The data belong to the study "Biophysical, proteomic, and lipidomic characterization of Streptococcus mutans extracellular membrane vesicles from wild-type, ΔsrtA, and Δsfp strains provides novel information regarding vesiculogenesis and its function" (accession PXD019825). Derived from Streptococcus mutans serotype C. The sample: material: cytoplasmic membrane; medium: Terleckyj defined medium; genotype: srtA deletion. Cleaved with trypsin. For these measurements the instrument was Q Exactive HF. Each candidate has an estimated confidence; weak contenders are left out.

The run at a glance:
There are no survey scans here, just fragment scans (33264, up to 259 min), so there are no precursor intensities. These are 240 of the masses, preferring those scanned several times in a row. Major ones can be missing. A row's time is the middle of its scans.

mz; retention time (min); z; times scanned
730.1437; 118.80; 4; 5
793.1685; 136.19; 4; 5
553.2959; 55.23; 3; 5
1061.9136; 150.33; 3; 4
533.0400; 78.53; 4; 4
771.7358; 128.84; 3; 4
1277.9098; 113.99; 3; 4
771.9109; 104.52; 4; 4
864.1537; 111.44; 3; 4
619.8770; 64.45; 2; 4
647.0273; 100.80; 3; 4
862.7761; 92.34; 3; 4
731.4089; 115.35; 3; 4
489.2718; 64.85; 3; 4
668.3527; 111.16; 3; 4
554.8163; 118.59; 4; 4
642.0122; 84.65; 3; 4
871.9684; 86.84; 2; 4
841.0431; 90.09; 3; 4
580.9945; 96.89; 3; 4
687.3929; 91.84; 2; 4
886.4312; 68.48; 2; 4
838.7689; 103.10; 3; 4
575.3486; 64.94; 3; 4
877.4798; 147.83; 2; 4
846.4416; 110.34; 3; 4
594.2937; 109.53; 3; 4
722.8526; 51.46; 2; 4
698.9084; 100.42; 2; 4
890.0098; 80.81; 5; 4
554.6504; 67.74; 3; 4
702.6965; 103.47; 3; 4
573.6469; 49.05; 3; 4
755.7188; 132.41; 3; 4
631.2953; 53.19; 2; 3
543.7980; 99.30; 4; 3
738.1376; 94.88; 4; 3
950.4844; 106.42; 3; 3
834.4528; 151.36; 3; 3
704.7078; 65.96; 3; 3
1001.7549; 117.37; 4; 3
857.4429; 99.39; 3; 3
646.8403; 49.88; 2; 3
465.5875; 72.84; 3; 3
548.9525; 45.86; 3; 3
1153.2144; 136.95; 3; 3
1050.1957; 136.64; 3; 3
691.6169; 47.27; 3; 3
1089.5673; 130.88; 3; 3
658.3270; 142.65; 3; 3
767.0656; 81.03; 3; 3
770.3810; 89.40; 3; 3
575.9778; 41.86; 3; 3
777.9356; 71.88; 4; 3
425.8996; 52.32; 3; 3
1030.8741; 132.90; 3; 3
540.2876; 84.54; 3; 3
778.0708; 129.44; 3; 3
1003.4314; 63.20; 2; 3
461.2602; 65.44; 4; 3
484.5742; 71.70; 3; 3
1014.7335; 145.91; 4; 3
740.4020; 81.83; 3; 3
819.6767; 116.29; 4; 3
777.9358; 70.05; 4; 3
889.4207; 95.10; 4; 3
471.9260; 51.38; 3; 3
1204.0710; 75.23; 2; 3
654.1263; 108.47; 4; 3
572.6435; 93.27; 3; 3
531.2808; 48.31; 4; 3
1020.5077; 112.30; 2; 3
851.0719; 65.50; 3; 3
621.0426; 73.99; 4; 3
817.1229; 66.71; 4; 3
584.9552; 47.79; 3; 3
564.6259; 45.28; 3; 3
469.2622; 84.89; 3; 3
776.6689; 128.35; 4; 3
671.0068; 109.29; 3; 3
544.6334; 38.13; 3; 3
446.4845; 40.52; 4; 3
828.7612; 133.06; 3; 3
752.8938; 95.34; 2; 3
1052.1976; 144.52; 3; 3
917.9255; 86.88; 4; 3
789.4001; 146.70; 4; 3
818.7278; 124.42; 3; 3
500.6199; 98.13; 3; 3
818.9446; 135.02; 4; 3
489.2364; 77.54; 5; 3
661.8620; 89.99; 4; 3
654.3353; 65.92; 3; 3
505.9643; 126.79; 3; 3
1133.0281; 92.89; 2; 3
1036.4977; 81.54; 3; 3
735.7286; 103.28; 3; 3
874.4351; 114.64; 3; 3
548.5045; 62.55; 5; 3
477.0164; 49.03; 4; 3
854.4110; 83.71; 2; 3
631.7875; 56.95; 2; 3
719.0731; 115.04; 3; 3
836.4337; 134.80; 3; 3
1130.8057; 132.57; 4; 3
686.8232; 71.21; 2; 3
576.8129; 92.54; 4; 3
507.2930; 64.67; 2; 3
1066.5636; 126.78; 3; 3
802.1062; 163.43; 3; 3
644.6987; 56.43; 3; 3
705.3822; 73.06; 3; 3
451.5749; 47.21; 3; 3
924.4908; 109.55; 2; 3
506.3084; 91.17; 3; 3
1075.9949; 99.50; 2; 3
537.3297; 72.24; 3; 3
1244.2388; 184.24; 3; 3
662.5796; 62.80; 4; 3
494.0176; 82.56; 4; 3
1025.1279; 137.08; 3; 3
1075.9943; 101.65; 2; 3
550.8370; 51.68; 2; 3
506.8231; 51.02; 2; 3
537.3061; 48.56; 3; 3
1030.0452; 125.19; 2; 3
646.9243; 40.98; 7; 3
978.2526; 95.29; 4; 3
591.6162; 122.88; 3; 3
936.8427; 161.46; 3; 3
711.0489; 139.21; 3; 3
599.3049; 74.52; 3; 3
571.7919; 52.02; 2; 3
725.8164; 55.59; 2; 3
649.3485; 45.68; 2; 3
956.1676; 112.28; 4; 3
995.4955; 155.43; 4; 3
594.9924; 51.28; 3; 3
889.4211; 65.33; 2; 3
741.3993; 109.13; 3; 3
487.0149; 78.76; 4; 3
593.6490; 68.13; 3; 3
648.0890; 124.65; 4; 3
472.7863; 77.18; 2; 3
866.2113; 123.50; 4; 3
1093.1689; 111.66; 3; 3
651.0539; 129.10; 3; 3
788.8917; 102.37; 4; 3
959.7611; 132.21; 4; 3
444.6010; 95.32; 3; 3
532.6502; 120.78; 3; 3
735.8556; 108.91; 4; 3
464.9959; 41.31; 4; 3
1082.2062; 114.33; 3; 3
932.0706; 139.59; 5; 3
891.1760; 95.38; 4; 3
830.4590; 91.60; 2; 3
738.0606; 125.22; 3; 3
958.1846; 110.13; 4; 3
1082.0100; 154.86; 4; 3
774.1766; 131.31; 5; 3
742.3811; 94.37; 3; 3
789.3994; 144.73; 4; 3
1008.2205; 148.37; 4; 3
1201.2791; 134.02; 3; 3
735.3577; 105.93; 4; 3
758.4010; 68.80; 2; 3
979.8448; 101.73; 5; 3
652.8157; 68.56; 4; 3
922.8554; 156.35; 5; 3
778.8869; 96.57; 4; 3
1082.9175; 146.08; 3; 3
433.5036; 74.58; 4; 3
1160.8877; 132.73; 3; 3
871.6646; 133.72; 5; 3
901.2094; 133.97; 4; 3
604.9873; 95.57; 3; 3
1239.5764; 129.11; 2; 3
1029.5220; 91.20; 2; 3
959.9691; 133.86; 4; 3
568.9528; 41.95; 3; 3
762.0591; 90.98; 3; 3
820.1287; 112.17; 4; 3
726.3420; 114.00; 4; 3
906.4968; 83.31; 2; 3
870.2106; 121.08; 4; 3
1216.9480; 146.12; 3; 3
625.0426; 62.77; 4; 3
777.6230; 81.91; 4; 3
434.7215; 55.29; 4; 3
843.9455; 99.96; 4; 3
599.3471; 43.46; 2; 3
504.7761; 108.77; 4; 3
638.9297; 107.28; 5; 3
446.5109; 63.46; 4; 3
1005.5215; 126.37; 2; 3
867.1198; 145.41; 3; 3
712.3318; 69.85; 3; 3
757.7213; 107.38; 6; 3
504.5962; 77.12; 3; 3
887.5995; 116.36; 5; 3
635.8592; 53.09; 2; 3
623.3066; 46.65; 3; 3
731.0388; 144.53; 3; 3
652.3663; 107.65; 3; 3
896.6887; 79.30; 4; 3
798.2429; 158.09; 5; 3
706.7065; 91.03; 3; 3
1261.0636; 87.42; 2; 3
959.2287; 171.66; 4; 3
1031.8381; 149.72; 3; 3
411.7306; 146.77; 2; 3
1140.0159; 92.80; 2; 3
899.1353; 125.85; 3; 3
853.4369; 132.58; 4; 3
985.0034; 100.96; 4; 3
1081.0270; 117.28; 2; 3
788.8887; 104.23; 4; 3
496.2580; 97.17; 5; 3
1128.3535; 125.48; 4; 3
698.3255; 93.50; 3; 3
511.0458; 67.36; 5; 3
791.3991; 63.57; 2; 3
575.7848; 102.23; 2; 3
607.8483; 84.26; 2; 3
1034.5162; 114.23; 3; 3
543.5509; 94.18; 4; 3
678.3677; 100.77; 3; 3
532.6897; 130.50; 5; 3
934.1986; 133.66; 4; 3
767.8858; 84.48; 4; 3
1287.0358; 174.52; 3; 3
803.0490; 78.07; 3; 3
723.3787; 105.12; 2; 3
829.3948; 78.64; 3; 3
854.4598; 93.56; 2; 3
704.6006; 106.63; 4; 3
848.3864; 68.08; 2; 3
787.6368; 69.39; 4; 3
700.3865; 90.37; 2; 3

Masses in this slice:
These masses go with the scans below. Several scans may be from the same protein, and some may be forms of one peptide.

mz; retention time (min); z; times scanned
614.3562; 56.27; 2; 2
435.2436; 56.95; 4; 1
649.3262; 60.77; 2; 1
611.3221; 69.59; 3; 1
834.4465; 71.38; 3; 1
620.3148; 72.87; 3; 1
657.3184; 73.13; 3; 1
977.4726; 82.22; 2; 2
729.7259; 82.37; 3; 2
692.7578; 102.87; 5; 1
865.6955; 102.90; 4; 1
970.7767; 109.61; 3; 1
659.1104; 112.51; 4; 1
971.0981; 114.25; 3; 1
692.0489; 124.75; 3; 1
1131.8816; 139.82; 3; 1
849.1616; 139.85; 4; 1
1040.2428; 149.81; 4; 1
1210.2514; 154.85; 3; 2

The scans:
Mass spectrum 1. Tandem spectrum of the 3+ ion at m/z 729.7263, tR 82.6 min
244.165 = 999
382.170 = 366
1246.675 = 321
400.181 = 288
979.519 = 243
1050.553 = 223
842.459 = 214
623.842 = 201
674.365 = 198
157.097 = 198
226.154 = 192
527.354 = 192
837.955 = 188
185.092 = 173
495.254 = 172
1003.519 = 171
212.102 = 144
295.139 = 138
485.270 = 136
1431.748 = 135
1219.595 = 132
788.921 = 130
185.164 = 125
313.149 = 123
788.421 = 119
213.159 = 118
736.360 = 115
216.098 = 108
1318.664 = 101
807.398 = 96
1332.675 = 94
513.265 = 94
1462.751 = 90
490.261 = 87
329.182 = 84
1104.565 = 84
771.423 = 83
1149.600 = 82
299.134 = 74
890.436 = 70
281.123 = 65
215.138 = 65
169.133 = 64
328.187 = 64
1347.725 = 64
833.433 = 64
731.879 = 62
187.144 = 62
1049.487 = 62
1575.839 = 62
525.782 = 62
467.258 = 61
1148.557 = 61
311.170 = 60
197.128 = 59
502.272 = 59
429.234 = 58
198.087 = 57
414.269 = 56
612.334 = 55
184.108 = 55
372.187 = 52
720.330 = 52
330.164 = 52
Peak identities:
244.165  y2 +PK
414.269  y4 +GL
527.354  y5 +L
771.423  y7 +ED
842.459  y8 +A
979.519  y9 +H
490.261  y9^2+
1050.553  y10 +A
525.782  y10^2+
1246.675  y12 +PV
623.842  y12^2+
1347.725  y13 +T
674.365  y13^2+
1462.751  y14 +D
731.879  y14^2+
1575.839  y15 +L
788.421  y15^2+
837.955  y16^2+ +V
185.092  b2 +SP
299.134  b3 +N
400.181  b4 +T
513.265  b5 +I
612.334  b6 +V
226.154  y2-H2O
281.123  b3-H2O
382.170  b4-H2O
495.254  b5-H2O
157.097  a2
372.187  a4
485.270  a5
169.133  internal PV-CO
184.108  internal PN-CO
185.164  internal IV-CO
187.144  internal TI-CO
197.128  internal PV
198.087  internal NT-H2O
212.102  internal PN
213.159  internal IV
215.138  internal TI
216.098  internal NT
295.139  internal PNT-H2O
311.170  internal NTI-H2O
313.149  internal PNT
328.187  internal VLD
329.182  internal NTI
330.164  internal LDT
429.234  internal VLDT
788.921  y15^2+ iso1
Peptide candidates: {"SPNTIVLDTPVAHAEDLGLPK": "99%"}

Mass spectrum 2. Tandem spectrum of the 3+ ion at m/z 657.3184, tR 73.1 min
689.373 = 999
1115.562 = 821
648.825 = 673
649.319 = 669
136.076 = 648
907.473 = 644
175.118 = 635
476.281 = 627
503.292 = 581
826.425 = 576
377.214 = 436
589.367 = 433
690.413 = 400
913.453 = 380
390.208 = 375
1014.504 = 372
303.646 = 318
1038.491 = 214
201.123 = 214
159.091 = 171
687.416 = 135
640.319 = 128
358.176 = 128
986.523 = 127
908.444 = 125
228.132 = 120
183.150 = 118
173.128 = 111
Peak identities:
175.118  y1 +R
377.214  y3 +TT
476.281  y4 +V
589.367  y5 +L
690.413  y6 +T
907.473  y8 +GC[Carbamidomethyl]
649.319  y12^2+
201.123  b2 +VT
173.128  a2
Peptide candidates: {"VTDPIM[Oxidation]ASTMGC[Carbamidomethyl]TLVTTR": "80%", "VTDPIMASTM[Oxidation]GC[Carbamidomethyl]TLVTTR": "20%"}

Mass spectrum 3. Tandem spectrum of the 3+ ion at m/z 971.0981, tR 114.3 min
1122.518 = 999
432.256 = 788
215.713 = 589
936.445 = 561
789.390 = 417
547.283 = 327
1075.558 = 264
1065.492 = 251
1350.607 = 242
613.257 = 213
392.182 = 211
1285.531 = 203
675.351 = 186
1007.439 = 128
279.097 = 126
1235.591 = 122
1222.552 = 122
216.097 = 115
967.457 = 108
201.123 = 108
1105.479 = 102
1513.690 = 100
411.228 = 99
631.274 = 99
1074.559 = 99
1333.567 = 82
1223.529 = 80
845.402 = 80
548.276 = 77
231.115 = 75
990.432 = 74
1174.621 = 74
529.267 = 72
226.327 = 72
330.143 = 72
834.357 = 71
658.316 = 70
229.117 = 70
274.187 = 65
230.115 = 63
Peak identities:
274.187  y2 +VR
432.256  y4 +GT
547.283  y5 +N[Deamidated]
789.390  y7 +NQ
936.445  y8 +F
1065.492  y9 +E
1122.518  y10 +G
1235.591  y11 +L
1513.690  y13 +YD
216.097  b3 +GTG
1007.439  b11
1285.531  b13 +YD
529.267  y5-H2O
658.316  y6-NH3
1105.479  y10-NH3
613.257  b7-H2O
201.123  internal TV
229.117  internal DL
279.097  internal YD
392.182  internal YDL
Peptide candidates: {"GTGSNDVGYGVYDLYDLGEFNQN[Deamidated]GTVR": "99%"}

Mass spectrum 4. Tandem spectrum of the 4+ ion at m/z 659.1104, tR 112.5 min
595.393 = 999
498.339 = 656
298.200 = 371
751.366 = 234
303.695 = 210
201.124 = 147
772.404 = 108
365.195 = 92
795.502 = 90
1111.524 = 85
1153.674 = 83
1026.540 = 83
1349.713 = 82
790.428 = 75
Peak identities:
498.339  y4
595.393  y5 +P
298.200  y5^2+
795.502  y7 +SL
1153.674  y10 +KDD
365.195  b3 +INH
790.428  b7
1349.713  b11
772.404  b7-H2O
201.124  internal SI
Peptide candidates: {"INHPIQSIFWIMKDDSLPPLIR": "90%"}

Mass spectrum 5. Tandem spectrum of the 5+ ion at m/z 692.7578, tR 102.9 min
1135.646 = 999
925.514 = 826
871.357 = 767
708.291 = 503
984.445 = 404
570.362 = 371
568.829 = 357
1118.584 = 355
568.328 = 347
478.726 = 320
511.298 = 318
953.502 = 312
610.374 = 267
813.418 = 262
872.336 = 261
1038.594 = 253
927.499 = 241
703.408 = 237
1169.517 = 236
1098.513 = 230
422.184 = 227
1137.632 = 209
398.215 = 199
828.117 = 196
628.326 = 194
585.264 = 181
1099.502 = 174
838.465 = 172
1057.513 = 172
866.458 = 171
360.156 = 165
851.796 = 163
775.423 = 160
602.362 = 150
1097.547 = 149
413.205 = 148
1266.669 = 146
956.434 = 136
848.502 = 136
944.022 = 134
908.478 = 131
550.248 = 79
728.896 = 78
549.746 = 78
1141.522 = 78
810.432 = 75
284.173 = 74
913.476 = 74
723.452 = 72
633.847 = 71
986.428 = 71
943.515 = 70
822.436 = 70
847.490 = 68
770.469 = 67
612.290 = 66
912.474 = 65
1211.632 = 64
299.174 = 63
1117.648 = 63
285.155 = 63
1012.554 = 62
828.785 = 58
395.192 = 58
Peak identities:
284.173  y2 +HK
398.215  y3 +N
511.298  y4 +L
610.374  y5 +V
723.452  y6 +I
925.514  y8 +SD
1038.594  y9 +I
1135.646  y10 +P
568.328  y10^2+
633.847  y11^2+ +M
708.291  b6
871.357  b7 +Y
984.445  b8 +L
549.746  b9^2+ +N
1169.517  b10 +A
585.264  b10^2+
1097.547  b19^2+
908.478  y8-NH3
1117.648  y10-H2O
810.432  y14-NH3^2+
1141.522  a10
285.155  internal NAV
413.205  internal PISD
550.248  b9^2+ iso1
568.829  y10^2+ iso1
Peptide candidates: {"YGSREDYLNAVNALKEQEIMPISDIVLNHK": "99%"}

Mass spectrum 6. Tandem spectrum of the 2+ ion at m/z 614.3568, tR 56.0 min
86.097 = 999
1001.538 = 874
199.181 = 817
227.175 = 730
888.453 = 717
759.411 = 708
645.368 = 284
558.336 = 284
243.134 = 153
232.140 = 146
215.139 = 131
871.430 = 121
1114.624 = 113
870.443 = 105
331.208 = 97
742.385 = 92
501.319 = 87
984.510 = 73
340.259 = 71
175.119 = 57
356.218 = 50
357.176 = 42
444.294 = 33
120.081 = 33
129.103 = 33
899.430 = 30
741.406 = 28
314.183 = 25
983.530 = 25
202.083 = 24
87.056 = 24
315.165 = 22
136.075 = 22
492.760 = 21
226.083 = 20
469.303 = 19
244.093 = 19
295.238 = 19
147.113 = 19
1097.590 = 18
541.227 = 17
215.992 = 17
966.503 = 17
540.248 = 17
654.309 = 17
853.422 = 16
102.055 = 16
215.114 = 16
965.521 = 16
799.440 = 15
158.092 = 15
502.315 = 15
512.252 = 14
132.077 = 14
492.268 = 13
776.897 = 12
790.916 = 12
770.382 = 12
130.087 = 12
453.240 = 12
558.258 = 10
Peak identities:
175.119  y1 +R
232.140  y2 +G
331.208  y3 +V
444.294  y4 +I
501.319  y5 +G
558.336  y6 +G
645.368  y7 +S
759.411  y8 +N
888.453  y9 +E
1001.538  y10 +L
1114.624  y11 +L
227.175  b2 +IL
340.259  b3 +L
469.303  b4 +E
158.092  y1-NH3
215.114  y2-NH3
314.183  y3-NH3
741.406  y8-H2O
742.385  y8-NH3
870.443  y9-H2O
871.430  y9-NH3
983.530  y10-H2O
984.510  y10-NH3
492.268  y10-H2O^2+
492.760  y10-NH3^2+
1097.590  y11-NH3
199.181  a2
202.083  internal NS
215.139  internal LE-CO
226.083  internal EN-H2O
243.134  internal LE
244.093  internal EN
315.165  internal SGGI
356.218  internal LLE
357.176  internal LEN
86.097  imm. L/I
87.056  imm. N
102.055  imm. E
Peptide candidates: {"ILLENSGGIVGR": "99%"}

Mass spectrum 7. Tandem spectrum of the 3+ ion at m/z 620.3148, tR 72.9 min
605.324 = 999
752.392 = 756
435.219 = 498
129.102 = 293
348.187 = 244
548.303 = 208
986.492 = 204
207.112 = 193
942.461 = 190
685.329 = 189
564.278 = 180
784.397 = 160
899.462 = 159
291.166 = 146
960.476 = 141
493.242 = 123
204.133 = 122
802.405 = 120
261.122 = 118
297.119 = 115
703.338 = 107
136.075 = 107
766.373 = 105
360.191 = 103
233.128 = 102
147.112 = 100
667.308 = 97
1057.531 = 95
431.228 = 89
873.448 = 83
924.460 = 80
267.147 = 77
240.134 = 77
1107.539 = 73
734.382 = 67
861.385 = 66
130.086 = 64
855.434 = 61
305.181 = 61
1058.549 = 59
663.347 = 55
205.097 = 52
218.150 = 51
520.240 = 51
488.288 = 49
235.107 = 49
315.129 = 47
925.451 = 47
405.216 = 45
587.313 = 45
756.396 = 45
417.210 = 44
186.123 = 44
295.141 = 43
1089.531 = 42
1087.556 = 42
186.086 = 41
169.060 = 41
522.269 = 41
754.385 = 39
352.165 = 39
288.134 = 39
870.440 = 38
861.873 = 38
Peak identities:
147.112  y1 +K
204.133  y2 +G
291.166  y3 +S
348.187  y4 +G
435.219  y5 +S
548.303  y6 +L
605.324  y7 +G
752.392  y8 +F
899.462  y9 +F
986.492  y10 +S
1057.531  y11 +A
315.129  b3 +EGQ
703.338  b6 +KPY
802.405  b7 +V
873.448  b8 +A
960.476  b9 +S
1107.539  b10 +F
129.102  y1-H2O
130.086  y1-NH3
186.123  y2-H2O
417.210  y5-H2O
587.313  y7-H2O
734.382  y8-H2O
169.060  b2-H2O
297.119  b3-H2O
522.269  b5-H2O
685.329  b6-H2O
784.397  b7-H2O
855.434  b8-H2O
942.461  b9-H2O
1089.531  b10-H2O
186.086  internal GQ
205.097  internal FG
207.112  internal SF-CO
233.128  internal PY-CO
235.107  internal SF
261.122  internal PY
267.147  internal FF-CO
295.141  internal FF
352.165  internal FFG
360.191  internal PYV
431.228  internal PYVA
488.288  internal KPYV
136.075  imm. Y
Peptide candidates: {"EGQKPYVASFFGLSGSGK": "99%"}

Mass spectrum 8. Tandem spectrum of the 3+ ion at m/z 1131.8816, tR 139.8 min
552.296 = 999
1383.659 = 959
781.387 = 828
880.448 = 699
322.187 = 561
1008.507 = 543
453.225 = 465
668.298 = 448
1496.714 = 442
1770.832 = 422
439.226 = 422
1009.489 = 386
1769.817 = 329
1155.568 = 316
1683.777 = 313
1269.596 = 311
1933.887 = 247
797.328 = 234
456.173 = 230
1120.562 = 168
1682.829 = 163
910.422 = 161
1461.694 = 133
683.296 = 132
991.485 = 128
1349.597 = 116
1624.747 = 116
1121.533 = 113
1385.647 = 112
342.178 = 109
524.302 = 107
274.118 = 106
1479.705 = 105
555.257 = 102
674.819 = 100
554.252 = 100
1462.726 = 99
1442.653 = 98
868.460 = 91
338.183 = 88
Peak identities:
338.183  y2 +YR
439.226  y3 +T
554.252  y4 +D
668.298  y5 +N
781.387  y6 +L
880.448  y7 +V
1008.507  y8 +Q
1155.568  y9 +F
1383.659  y11 +NN
1682.829  y13 +WL
322.187  b3 +AHL
453.225  b4 +M
552.296  b5 +V
1120.562  b10
674.819  b12^2+ +NN
1461.694  b13 +L
1624.747  b14 +Y
991.485  y8-NH3
1479.705  y12-NH3
524.302  a5
274.118  internal SW
342.178  internal INN
456.173  internal PQDD
683.296  internal PQDDIN
Peptide candidates: {"AHLMVPQDDINNLYSWLNNFQVLNDTYR": "99%"}

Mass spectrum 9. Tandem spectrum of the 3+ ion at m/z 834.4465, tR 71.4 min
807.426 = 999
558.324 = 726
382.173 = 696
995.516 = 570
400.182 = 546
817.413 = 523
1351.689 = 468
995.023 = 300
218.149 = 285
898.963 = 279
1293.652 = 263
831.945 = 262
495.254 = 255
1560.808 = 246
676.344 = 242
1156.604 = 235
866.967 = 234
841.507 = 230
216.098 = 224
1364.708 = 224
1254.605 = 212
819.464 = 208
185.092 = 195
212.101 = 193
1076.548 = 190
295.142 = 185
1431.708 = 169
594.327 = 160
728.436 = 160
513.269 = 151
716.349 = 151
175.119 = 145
Compared with scan 1, this peptide measures about 314.16 Da heavier. The peaks in common include that scan's b2, b4 and b5. Moved by the same mass: scan 1's y2 to 558.324 (y5 here), y4 to 728.436 (y7 here), y5 to 841.507 (y8 here), y8 to 1156.604 (y11 here), y10 to 1364.708 (y13 here).
Peak identities:
218.149  y2 +AK
558.324  y5 +PKD
728.436  y7 +GL
841.507  y8 +L
1156.604  y11 +AED
1364.708  y13 +AH
1560.808  y15 +PV
995.023  y19^2+
185.092  b2 +SP
400.182  b4 +NT
513.269  b5 +I
382.173  b4-H2O
495.254  b5-H2O
594.327  b6-H2O
1076.548  b21-NH3^2+
212.101  internal PN
216.098  internal NT
995.516  y19^2+ iso1
Peptide candidates: {"SPNTIVLDTPVAHAEDLGLPKDAK": "90%"}

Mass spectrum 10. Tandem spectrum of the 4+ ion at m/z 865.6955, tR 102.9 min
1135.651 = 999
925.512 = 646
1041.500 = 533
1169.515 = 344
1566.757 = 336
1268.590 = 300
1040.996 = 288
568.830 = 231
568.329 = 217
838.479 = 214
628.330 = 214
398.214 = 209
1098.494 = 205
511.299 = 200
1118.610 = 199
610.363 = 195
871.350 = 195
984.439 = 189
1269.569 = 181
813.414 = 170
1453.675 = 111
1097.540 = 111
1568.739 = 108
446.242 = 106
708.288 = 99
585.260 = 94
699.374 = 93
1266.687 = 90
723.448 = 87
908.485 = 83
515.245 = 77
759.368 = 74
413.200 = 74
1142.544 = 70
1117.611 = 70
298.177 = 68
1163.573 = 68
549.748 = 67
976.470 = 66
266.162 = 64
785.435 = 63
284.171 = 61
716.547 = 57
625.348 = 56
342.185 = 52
The same neutral mass as scan 5, at another charge and at about the same time. Shared peaks include that scan's y2, y3, y4, y5, y6, y8, y10 and y10^2+.
Peak identities:
284.171  y2 +HK
398.214  y3 +N
511.299  y4 +L
610.363  y5 +V
723.448  y6 +I
838.479  y7 +D
925.512  y8 +S
1135.651  y10 +PI
568.329  y10^2+
1266.687  y11 +M
708.288  b6
871.350  b7 +Y
984.439  b8 +L
1098.494  b9 +N
549.748  b9^2+
1169.515  b10 +A
585.260  b10^2+
1268.590  b11 +V
1453.675  b13 +NA
1566.757  b14 +L
976.470  b17^2+ +KEQ
1040.996  b18^2+ +E
1097.540  b19^2+ +I
266.162  y2-H2O
908.485  y8-NH3
1118.610  y10-NH3
298.177  internal PIS
342.185  internal IMP
413.200  internal PISD
515.245  internal KEQE
568.830  y10^2+ iso1
1041.500  b18^2+ iso1
Peptide candidates: {"YGSREDYLNAVNALKEQEIMPISDIVLNHK": "99%"}

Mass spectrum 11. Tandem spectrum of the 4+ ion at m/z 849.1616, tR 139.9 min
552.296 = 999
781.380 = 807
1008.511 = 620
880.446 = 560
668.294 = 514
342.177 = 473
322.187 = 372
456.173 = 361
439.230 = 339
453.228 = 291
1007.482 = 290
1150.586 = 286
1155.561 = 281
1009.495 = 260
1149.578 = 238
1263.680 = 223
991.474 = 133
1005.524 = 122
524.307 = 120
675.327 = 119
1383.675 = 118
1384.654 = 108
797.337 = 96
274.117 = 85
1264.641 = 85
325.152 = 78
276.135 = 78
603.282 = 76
Same neutral mass as scan 8, at another charge and at about the same time. Recurring here: scan 8's b5, y3, y5, y6, y7, y8, y9 and y11.
Peak identities:
439.230  y3 +TYR
668.294  y5 +ND
781.380  y6 +L
880.446  y7 +V
1008.511  y8 +Q
1155.561  y9 +F
1383.675  y11 +NN
322.187  b3 +AHL
453.228  b4 +M
552.296  b5 +V
991.474  y8-NH3
274.117  internal SW
276.135  internal FQ
342.177  internal INN
456.173  internal PQDD
Peptide candidates: {"AHLMVPQDDINNLYSWLNNFQVLNDTYR": "90%"}

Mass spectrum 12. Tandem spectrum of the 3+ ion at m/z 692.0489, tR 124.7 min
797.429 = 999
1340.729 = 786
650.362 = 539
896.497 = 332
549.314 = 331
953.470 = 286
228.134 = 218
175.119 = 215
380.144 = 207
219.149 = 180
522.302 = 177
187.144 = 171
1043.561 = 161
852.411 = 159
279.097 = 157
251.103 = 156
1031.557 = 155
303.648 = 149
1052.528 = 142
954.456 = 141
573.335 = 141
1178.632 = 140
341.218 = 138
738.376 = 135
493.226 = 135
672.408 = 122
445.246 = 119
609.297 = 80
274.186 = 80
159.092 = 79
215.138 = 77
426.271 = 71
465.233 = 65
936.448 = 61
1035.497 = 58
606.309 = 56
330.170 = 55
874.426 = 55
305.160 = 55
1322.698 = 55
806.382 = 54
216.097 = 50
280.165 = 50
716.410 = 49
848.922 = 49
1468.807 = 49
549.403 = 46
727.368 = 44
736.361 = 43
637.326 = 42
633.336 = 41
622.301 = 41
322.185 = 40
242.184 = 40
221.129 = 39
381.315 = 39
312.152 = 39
Peak identities:
175.119  y1 +R
322.185  y2 +F
549.314  y4 +NI
650.362  y5 +T
797.429  y6 +F
896.497  y7 +V
1043.561  y8 +F
1340.729  y11 +PSL
1468.807  y12 +K
215.138  b2 +IT
330.170  b3 +D
493.226  b4 +Y
606.309  b5 +L
1031.557  b9
1178.632  b10 +F
305.160  y2-NH3
633.336  y5-NH3
312.152  b3-H2O
716.410  b6-H2O
187.144  a2
465.233  a4
216.097  internal TN
228.134  internal NI
242.184  internal LK
251.103  internal DY-CO
279.097  internal DY
380.144  internal TDY
426.271  internal LKPS
445.246  internal PSLF
Peptide candidates: {"ITDYLKPSLFVFTNIFR": "99%"}

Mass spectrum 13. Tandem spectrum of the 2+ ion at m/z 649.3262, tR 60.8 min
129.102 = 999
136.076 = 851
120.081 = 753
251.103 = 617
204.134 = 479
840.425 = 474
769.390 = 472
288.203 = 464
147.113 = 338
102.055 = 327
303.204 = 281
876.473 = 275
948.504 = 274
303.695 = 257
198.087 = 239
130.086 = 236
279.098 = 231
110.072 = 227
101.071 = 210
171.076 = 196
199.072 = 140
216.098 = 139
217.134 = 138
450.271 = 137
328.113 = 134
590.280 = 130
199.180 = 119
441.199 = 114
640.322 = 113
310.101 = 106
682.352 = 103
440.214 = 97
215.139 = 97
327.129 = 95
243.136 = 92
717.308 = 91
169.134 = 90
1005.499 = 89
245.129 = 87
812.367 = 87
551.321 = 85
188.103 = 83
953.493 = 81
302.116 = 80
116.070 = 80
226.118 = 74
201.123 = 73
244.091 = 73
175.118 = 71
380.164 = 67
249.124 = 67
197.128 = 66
Peak identities:
147.113  y1 +K
204.134  y2 +G
303.204  y3 +V
450.271  y4 +F
551.321  y5 +T
682.352  y6 +M
769.390  y7 +S
840.425  y8 +A
216.098  b2 +QS
129.102  y1-H2O
130.086  y1-NH3
198.087  b2-H2O
199.072  b2-NH3
327.129  b3-H2O
328.113  b3-NH3
440.214  b4-H2O
441.199  b4-NH3
101.071  a1
188.103  a2
640.322  p-H2O^2+
215.139  internal EL-CO
243.136  internal EL
249.124  internal TF
380.164  internal MTF
102.055  imm. E
120.081  imm. F
Peptide candidates: {"QSELASMTFVGK": "99%"}

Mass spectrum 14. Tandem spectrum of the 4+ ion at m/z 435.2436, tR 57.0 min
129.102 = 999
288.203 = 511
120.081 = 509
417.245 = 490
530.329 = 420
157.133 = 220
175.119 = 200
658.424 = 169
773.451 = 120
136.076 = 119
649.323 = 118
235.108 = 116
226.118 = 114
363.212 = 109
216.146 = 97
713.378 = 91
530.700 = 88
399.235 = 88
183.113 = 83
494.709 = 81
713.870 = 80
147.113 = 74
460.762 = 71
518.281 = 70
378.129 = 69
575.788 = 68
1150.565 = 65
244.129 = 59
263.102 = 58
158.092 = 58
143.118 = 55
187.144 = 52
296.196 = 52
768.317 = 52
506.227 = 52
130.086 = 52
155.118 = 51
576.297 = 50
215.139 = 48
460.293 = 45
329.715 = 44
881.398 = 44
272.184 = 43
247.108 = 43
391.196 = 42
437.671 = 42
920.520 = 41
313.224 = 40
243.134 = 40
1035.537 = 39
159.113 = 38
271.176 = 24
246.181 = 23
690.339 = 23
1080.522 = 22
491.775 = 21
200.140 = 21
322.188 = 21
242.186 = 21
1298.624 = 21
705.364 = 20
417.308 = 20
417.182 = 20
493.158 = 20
Peak identities: no ion series assigned
Peptide candidates: unidentified

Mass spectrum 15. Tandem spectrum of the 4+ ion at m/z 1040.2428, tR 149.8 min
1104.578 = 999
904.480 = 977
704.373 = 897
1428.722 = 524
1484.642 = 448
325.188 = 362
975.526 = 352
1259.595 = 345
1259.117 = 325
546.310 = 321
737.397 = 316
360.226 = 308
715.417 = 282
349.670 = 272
Peak identities:
360.226  y3 +VNK
546.310  y4 +W
704.373  y6 +SA
904.480  y8 +SL
975.526  y9 +A
1104.578  y10 +E
1428.722  y13 +PVQ
737.397  b6
1484.642  b12
325.188  internal PVQ
Peptide candidates: {"VFVDYLNNC[Carbamidomethyl]TEEVILDDQGWGDFPVQEASLSAWVNK": "90%"}

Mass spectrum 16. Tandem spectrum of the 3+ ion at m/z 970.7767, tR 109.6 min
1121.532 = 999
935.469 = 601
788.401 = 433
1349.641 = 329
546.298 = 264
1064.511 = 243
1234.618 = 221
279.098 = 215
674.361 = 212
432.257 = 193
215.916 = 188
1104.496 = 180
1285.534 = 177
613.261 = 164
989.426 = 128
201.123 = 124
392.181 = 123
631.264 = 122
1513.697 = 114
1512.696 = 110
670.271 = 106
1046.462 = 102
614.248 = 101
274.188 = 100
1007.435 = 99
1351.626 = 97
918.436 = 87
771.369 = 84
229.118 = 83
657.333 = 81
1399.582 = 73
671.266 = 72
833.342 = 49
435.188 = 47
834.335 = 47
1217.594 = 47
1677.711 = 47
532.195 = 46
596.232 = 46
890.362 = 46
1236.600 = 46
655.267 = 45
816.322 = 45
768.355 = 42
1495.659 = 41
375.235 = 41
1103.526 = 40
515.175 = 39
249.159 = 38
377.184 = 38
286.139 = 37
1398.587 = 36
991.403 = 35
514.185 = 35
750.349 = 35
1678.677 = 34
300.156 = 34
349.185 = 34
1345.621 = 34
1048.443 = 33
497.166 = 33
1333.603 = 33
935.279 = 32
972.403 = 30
Relative to scan 3, the neutral mass is about 0.96 Da lighter. Shared peaks include that scan's b11, b13, y2 and y4. Moved by the same mass: scan 3's y8 to 935.469, y9 to 1064.511, y10 to 1121.532, y11 to 1234.618, y13 to 1512.696.
Peak identities:
274.188  y2 +VR
375.235  y3 +T
432.257  y4 +G
546.298  y5 +N
674.361  y6 +Q
788.401  y7 +N
935.469  y8 +F
1064.511  y9 +E
1121.532  y10 +G
1234.618  y11 +L
1349.641  y12 +D
1512.696  y13 +Y
532.195  b6
631.264  b7 +V
1007.435  b11
1285.534  b13 +YD
657.333  y6-NH3
771.369  y7-NH3
918.436  y8-NH3
1103.526  y10-H2O
1104.496  y10-NH3
1217.594  y11-NH3
514.185  b6-H2O
515.175  b6-NH3
613.261  b7-H2O
614.248  b7-NH3
670.271  b8-H2O
671.266  b8-NH3
833.342  b9-H2O
834.335  b9-NH3
890.362  b10-H2O
989.426  b11-H2O
201.123  internal TV
229.118  internal DL
279.098  internal YD
286.139  internal DLG
300.156  internal LGE
377.184  internal VGYG
392.181  internal YDL
435.188  internal DVGY
1513.697  y13 iso1
Peptide candidates: {"GTGSNDVGYGVYDLYDLGEFNQNGTVR": "99%"}

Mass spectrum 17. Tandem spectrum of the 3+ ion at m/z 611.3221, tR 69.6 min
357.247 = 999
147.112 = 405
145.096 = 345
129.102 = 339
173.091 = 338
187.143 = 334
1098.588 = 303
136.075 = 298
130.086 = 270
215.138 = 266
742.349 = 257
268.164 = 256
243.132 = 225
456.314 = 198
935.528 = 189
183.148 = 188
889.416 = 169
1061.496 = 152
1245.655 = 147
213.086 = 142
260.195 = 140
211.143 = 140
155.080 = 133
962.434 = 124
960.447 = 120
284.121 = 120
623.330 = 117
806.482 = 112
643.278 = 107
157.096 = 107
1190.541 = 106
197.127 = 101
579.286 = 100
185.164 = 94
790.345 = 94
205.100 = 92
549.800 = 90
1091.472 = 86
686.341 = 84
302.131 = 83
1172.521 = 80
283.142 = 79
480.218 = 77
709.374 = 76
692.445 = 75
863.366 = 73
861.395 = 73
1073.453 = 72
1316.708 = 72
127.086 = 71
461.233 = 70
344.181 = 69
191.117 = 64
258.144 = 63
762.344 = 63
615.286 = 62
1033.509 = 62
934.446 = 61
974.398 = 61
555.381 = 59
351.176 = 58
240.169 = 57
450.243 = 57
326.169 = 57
Peak identities:
147.112  y1 +K
260.195  y2 +L
357.247  y3 +P
456.314  y4 +V
555.381  y5 +V
692.445  y6 +H
806.482  y7 +N
935.528  y8 +E
1098.588  y9 +Y
549.800  y9^2+
1245.655  y10 +F
623.330  y10^2+
1316.708  y11 +A
709.374  y12^2+ +T
173.091  b2 +AT
129.102  y1-H2O
130.086  y1-NH3
155.080  b2-H2O
268.164  b3-H2O
145.096  a2
183.148  internal PL-CO
187.143  internal TI-CO
197.127  internal VP
211.143  internal PL
215.138  internal TI
243.132  internal IE
284.121  internal ETA-H2O
302.131  internal ETA
326.169  internal TIE-H2O
344.181  internal TIE
351.176  internal NHV
450.243  internal NHVV
480.218  internal ENHV
136.075  imm. Y
Peptide candidates: {"ATIETAFYENHVVPLK": "99%"}

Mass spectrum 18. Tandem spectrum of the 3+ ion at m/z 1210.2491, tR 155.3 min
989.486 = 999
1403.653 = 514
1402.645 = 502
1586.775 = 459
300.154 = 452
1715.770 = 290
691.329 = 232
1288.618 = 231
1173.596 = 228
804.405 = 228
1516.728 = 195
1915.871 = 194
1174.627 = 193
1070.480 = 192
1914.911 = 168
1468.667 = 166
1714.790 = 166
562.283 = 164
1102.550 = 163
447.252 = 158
Peak identities:
447.252  y4
562.283  y5 +D
691.329  y6 +E
804.405  y7 +I
989.486  y9 +GQ
1102.550  y10 +L
1173.596  y11 +A
1288.618  y12 +D
1586.775  y15 +AIN
300.154  b3 +EAV
1468.667  b13
1714.790  b15 +DM
1914.911  b17 +TV
Peptide candidates: {"EAVVDPDDRETLQDMTVQAINDALGQIEDATQK": "90%"}

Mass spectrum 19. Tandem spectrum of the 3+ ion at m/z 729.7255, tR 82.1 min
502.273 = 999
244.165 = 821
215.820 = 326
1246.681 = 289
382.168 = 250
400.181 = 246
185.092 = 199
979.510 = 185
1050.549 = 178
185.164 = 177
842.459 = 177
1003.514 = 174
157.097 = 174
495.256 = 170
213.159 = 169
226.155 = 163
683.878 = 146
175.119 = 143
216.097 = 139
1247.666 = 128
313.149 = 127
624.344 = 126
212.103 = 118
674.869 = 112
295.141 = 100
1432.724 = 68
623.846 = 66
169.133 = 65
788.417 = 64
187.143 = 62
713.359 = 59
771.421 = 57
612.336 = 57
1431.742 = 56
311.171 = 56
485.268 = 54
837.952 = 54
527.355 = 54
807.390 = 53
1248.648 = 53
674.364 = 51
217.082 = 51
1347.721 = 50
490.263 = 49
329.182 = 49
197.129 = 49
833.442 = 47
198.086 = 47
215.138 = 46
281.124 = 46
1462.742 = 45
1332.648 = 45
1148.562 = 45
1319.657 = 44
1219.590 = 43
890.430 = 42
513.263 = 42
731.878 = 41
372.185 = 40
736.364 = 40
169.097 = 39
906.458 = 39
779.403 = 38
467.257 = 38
Same precursor as scan 1. Recurring here: that scan's y12, y12^2+, y13, y13^2+, y14, y14^2+, y15^2+ and y16^2+.
Peak identities:
244.165  y2 +PK
527.355  y5 +LGL
771.421  y7 +ED
842.459  y8 +A
979.510  y9 +H
490.263  y9^2+
1050.549  y10 +A
1246.681  y12 +PV
623.846  y12^2+
1347.721  y13 +T
674.364  y13^2+
1462.742  y14 +D
731.878  y14^2+
788.417  y15^2+ +L
837.952  y16^2+ +V
185.092  b2 +SP
400.181  b4 +NT
513.263  b5 +I
612.336  b6 +V
226.155  y2-H2O
779.403  y15-H2O^2+
281.124  b3-H2O
382.168  b4-H2O
495.256  b5-H2O
157.097  a2
372.185  a4
485.268  a5
169.133  internal PV-CO
185.164  internal IV-CO
187.143  internal TI-CO
197.129  internal PV
198.086  internal NT-H2O
212.103  internal PN
213.159  internal IV
215.138  internal TI
216.097  internal NT
217.082  internal DT
295.141  internal PNT-H2O
311.171  internal NTI-H2O
313.149  internal PNT
329.182  internal NTI
Peptide candidates: {"SPNTIVLDTPVAHAEDLGLPK": "99%"}

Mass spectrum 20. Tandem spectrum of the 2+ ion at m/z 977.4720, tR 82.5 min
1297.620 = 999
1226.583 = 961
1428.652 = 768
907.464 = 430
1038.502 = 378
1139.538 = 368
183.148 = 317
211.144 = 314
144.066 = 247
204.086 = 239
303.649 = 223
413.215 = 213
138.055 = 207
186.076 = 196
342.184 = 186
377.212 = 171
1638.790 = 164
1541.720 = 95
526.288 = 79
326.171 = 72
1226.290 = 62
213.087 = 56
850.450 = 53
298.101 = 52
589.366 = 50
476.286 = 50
Peak identities:
377.212  y3 +TTR
476.286  y4 +V
589.366  y5 +L
850.450  y7 +C[Carbamidomethyl]T
907.464  y8 +G
1038.502  y9 +M
1139.538  y10 +T
1226.583  y11 +S
1297.620  y12 +A
1428.652  y13 +M
1541.720  y14 +I
1638.790  y15 +P
526.288  b5
183.148  internal PI-CO
211.144  internal PI
213.087  internal DP
326.171  internal DPI
342.184  internal PIM
Peptide candidates: {"VTDPIMASTMGC[Carbamidomethyl]TLVTTR": "99%"}

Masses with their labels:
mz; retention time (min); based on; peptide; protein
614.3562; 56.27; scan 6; ILLENSGGIVGR; phosphoenolpyruvate carboxykinase (ATP) (A0AAX1K3W5)
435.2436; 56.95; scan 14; not assigned; -
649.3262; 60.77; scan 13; QSELASMTFVGK; SMU_394c
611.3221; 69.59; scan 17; ATIETAFYENHVVPLK; phosphoenolpyruvate carboxykinase (ATP) (A0AAX1K3W5)
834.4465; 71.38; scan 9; SPNTIVLDTPVAHAEDLGLPKDAK; phosphoenolpyruvate carboxykinase (ATP) (A0AAX1K3W5)
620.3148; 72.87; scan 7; EGQKPYVASFFGLSGSGK; phosphoenolpyruvate carboxykinase (ATP) (A0AAX1K3W5)
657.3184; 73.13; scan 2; VTDPIM[Oxidation]ASTMGC[Carbamidomethyl]TLVTTR (site uncertain); phosphoenolpyruvate carboxykinase (ATP) (A0AAX1K3W5)
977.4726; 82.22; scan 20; VTDPIMASTMGC[Carbamidomethyl]TLVTTR; phosphoenolpyruvate carboxykinase (ATP) (A0AAX1K3W5)
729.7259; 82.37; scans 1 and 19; SPNTIVLDTPVAHAEDLGLPK; phosphoenolpyruvate carboxykinase (ATP) (A0AAX1K3W5)
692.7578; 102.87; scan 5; YGSREDYLNAVNALKEQEIMPISDIVLNHK; Alpha-amylase (A0AAX1K3C9)
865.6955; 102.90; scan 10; YGSREDYLNAVNALKEQEIMPISDIVLNHK; Alpha-amylase (A0AAX1K3C9)
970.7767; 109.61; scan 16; GTGSNDVGYGVYDLYDLGEFNQNGTVR; Alpha-amylase (A0AAX1K3C9)
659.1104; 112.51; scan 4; INHPIQSIFWIMKDDSLPPLIR; phosphoenolpyruvate carboxykinase (ATP) (A0AAX1K3W5)
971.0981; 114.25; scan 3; GTGSNDVGYGVYDLYDLGEFNQN[Deamidated]GTVR; Alpha-amylase (A0AAX1K3C9)
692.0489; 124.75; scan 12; ITDYLKPSLFVFTNIFR; murT
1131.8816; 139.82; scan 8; AHLMVPQDDINNLYSWLNNFQVLNDTYR; phosphoenolpyruvate carboxykinase (ATP) (A0AAX1K3W5)
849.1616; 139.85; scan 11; AHLMVPQDDINNLYSWLNNFQVLNDTYR; phosphoenolpyruvate carboxykinase (ATP) (A0AAX1K3W5)
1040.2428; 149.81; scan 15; VFVDYLNNC[Carbamidomethyl]TEEVILDDQGWGDFPVQEASLSAWVNK; Alpha-amylase (A0AAX1K3C9)
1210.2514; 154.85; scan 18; EAVVDPDDRETLQDMTVQAINDALGQIEDATQK; SMU_394c

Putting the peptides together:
- Scans 1, 2, 4, 6, 7, 8, 9, 11, 17, 19 and 20: 8 peptides of phosphoenolpyruvate carboxykinase (ATP) (IGS65_001645, A0AAX1K3W5). These scans cover residues 24-39, 51-86, 137-164, 246-263 and 362-401 of its 546 residues.
- Scans 3, 5, 10, 15 and 16: 3 peptides of Alpha-amylase (IGS65_000785, A0AAX1K3C9). These scans cover residues 47-73, 76-105 and 448-483 of its 486 residues.
- Scans 13 and 18: 2 peptides of Nucleoid-associated protein SMU_394c (SMU_394c, Q8DVS3). These scans cover residues 22-33 and 56-88 of its 99 residues.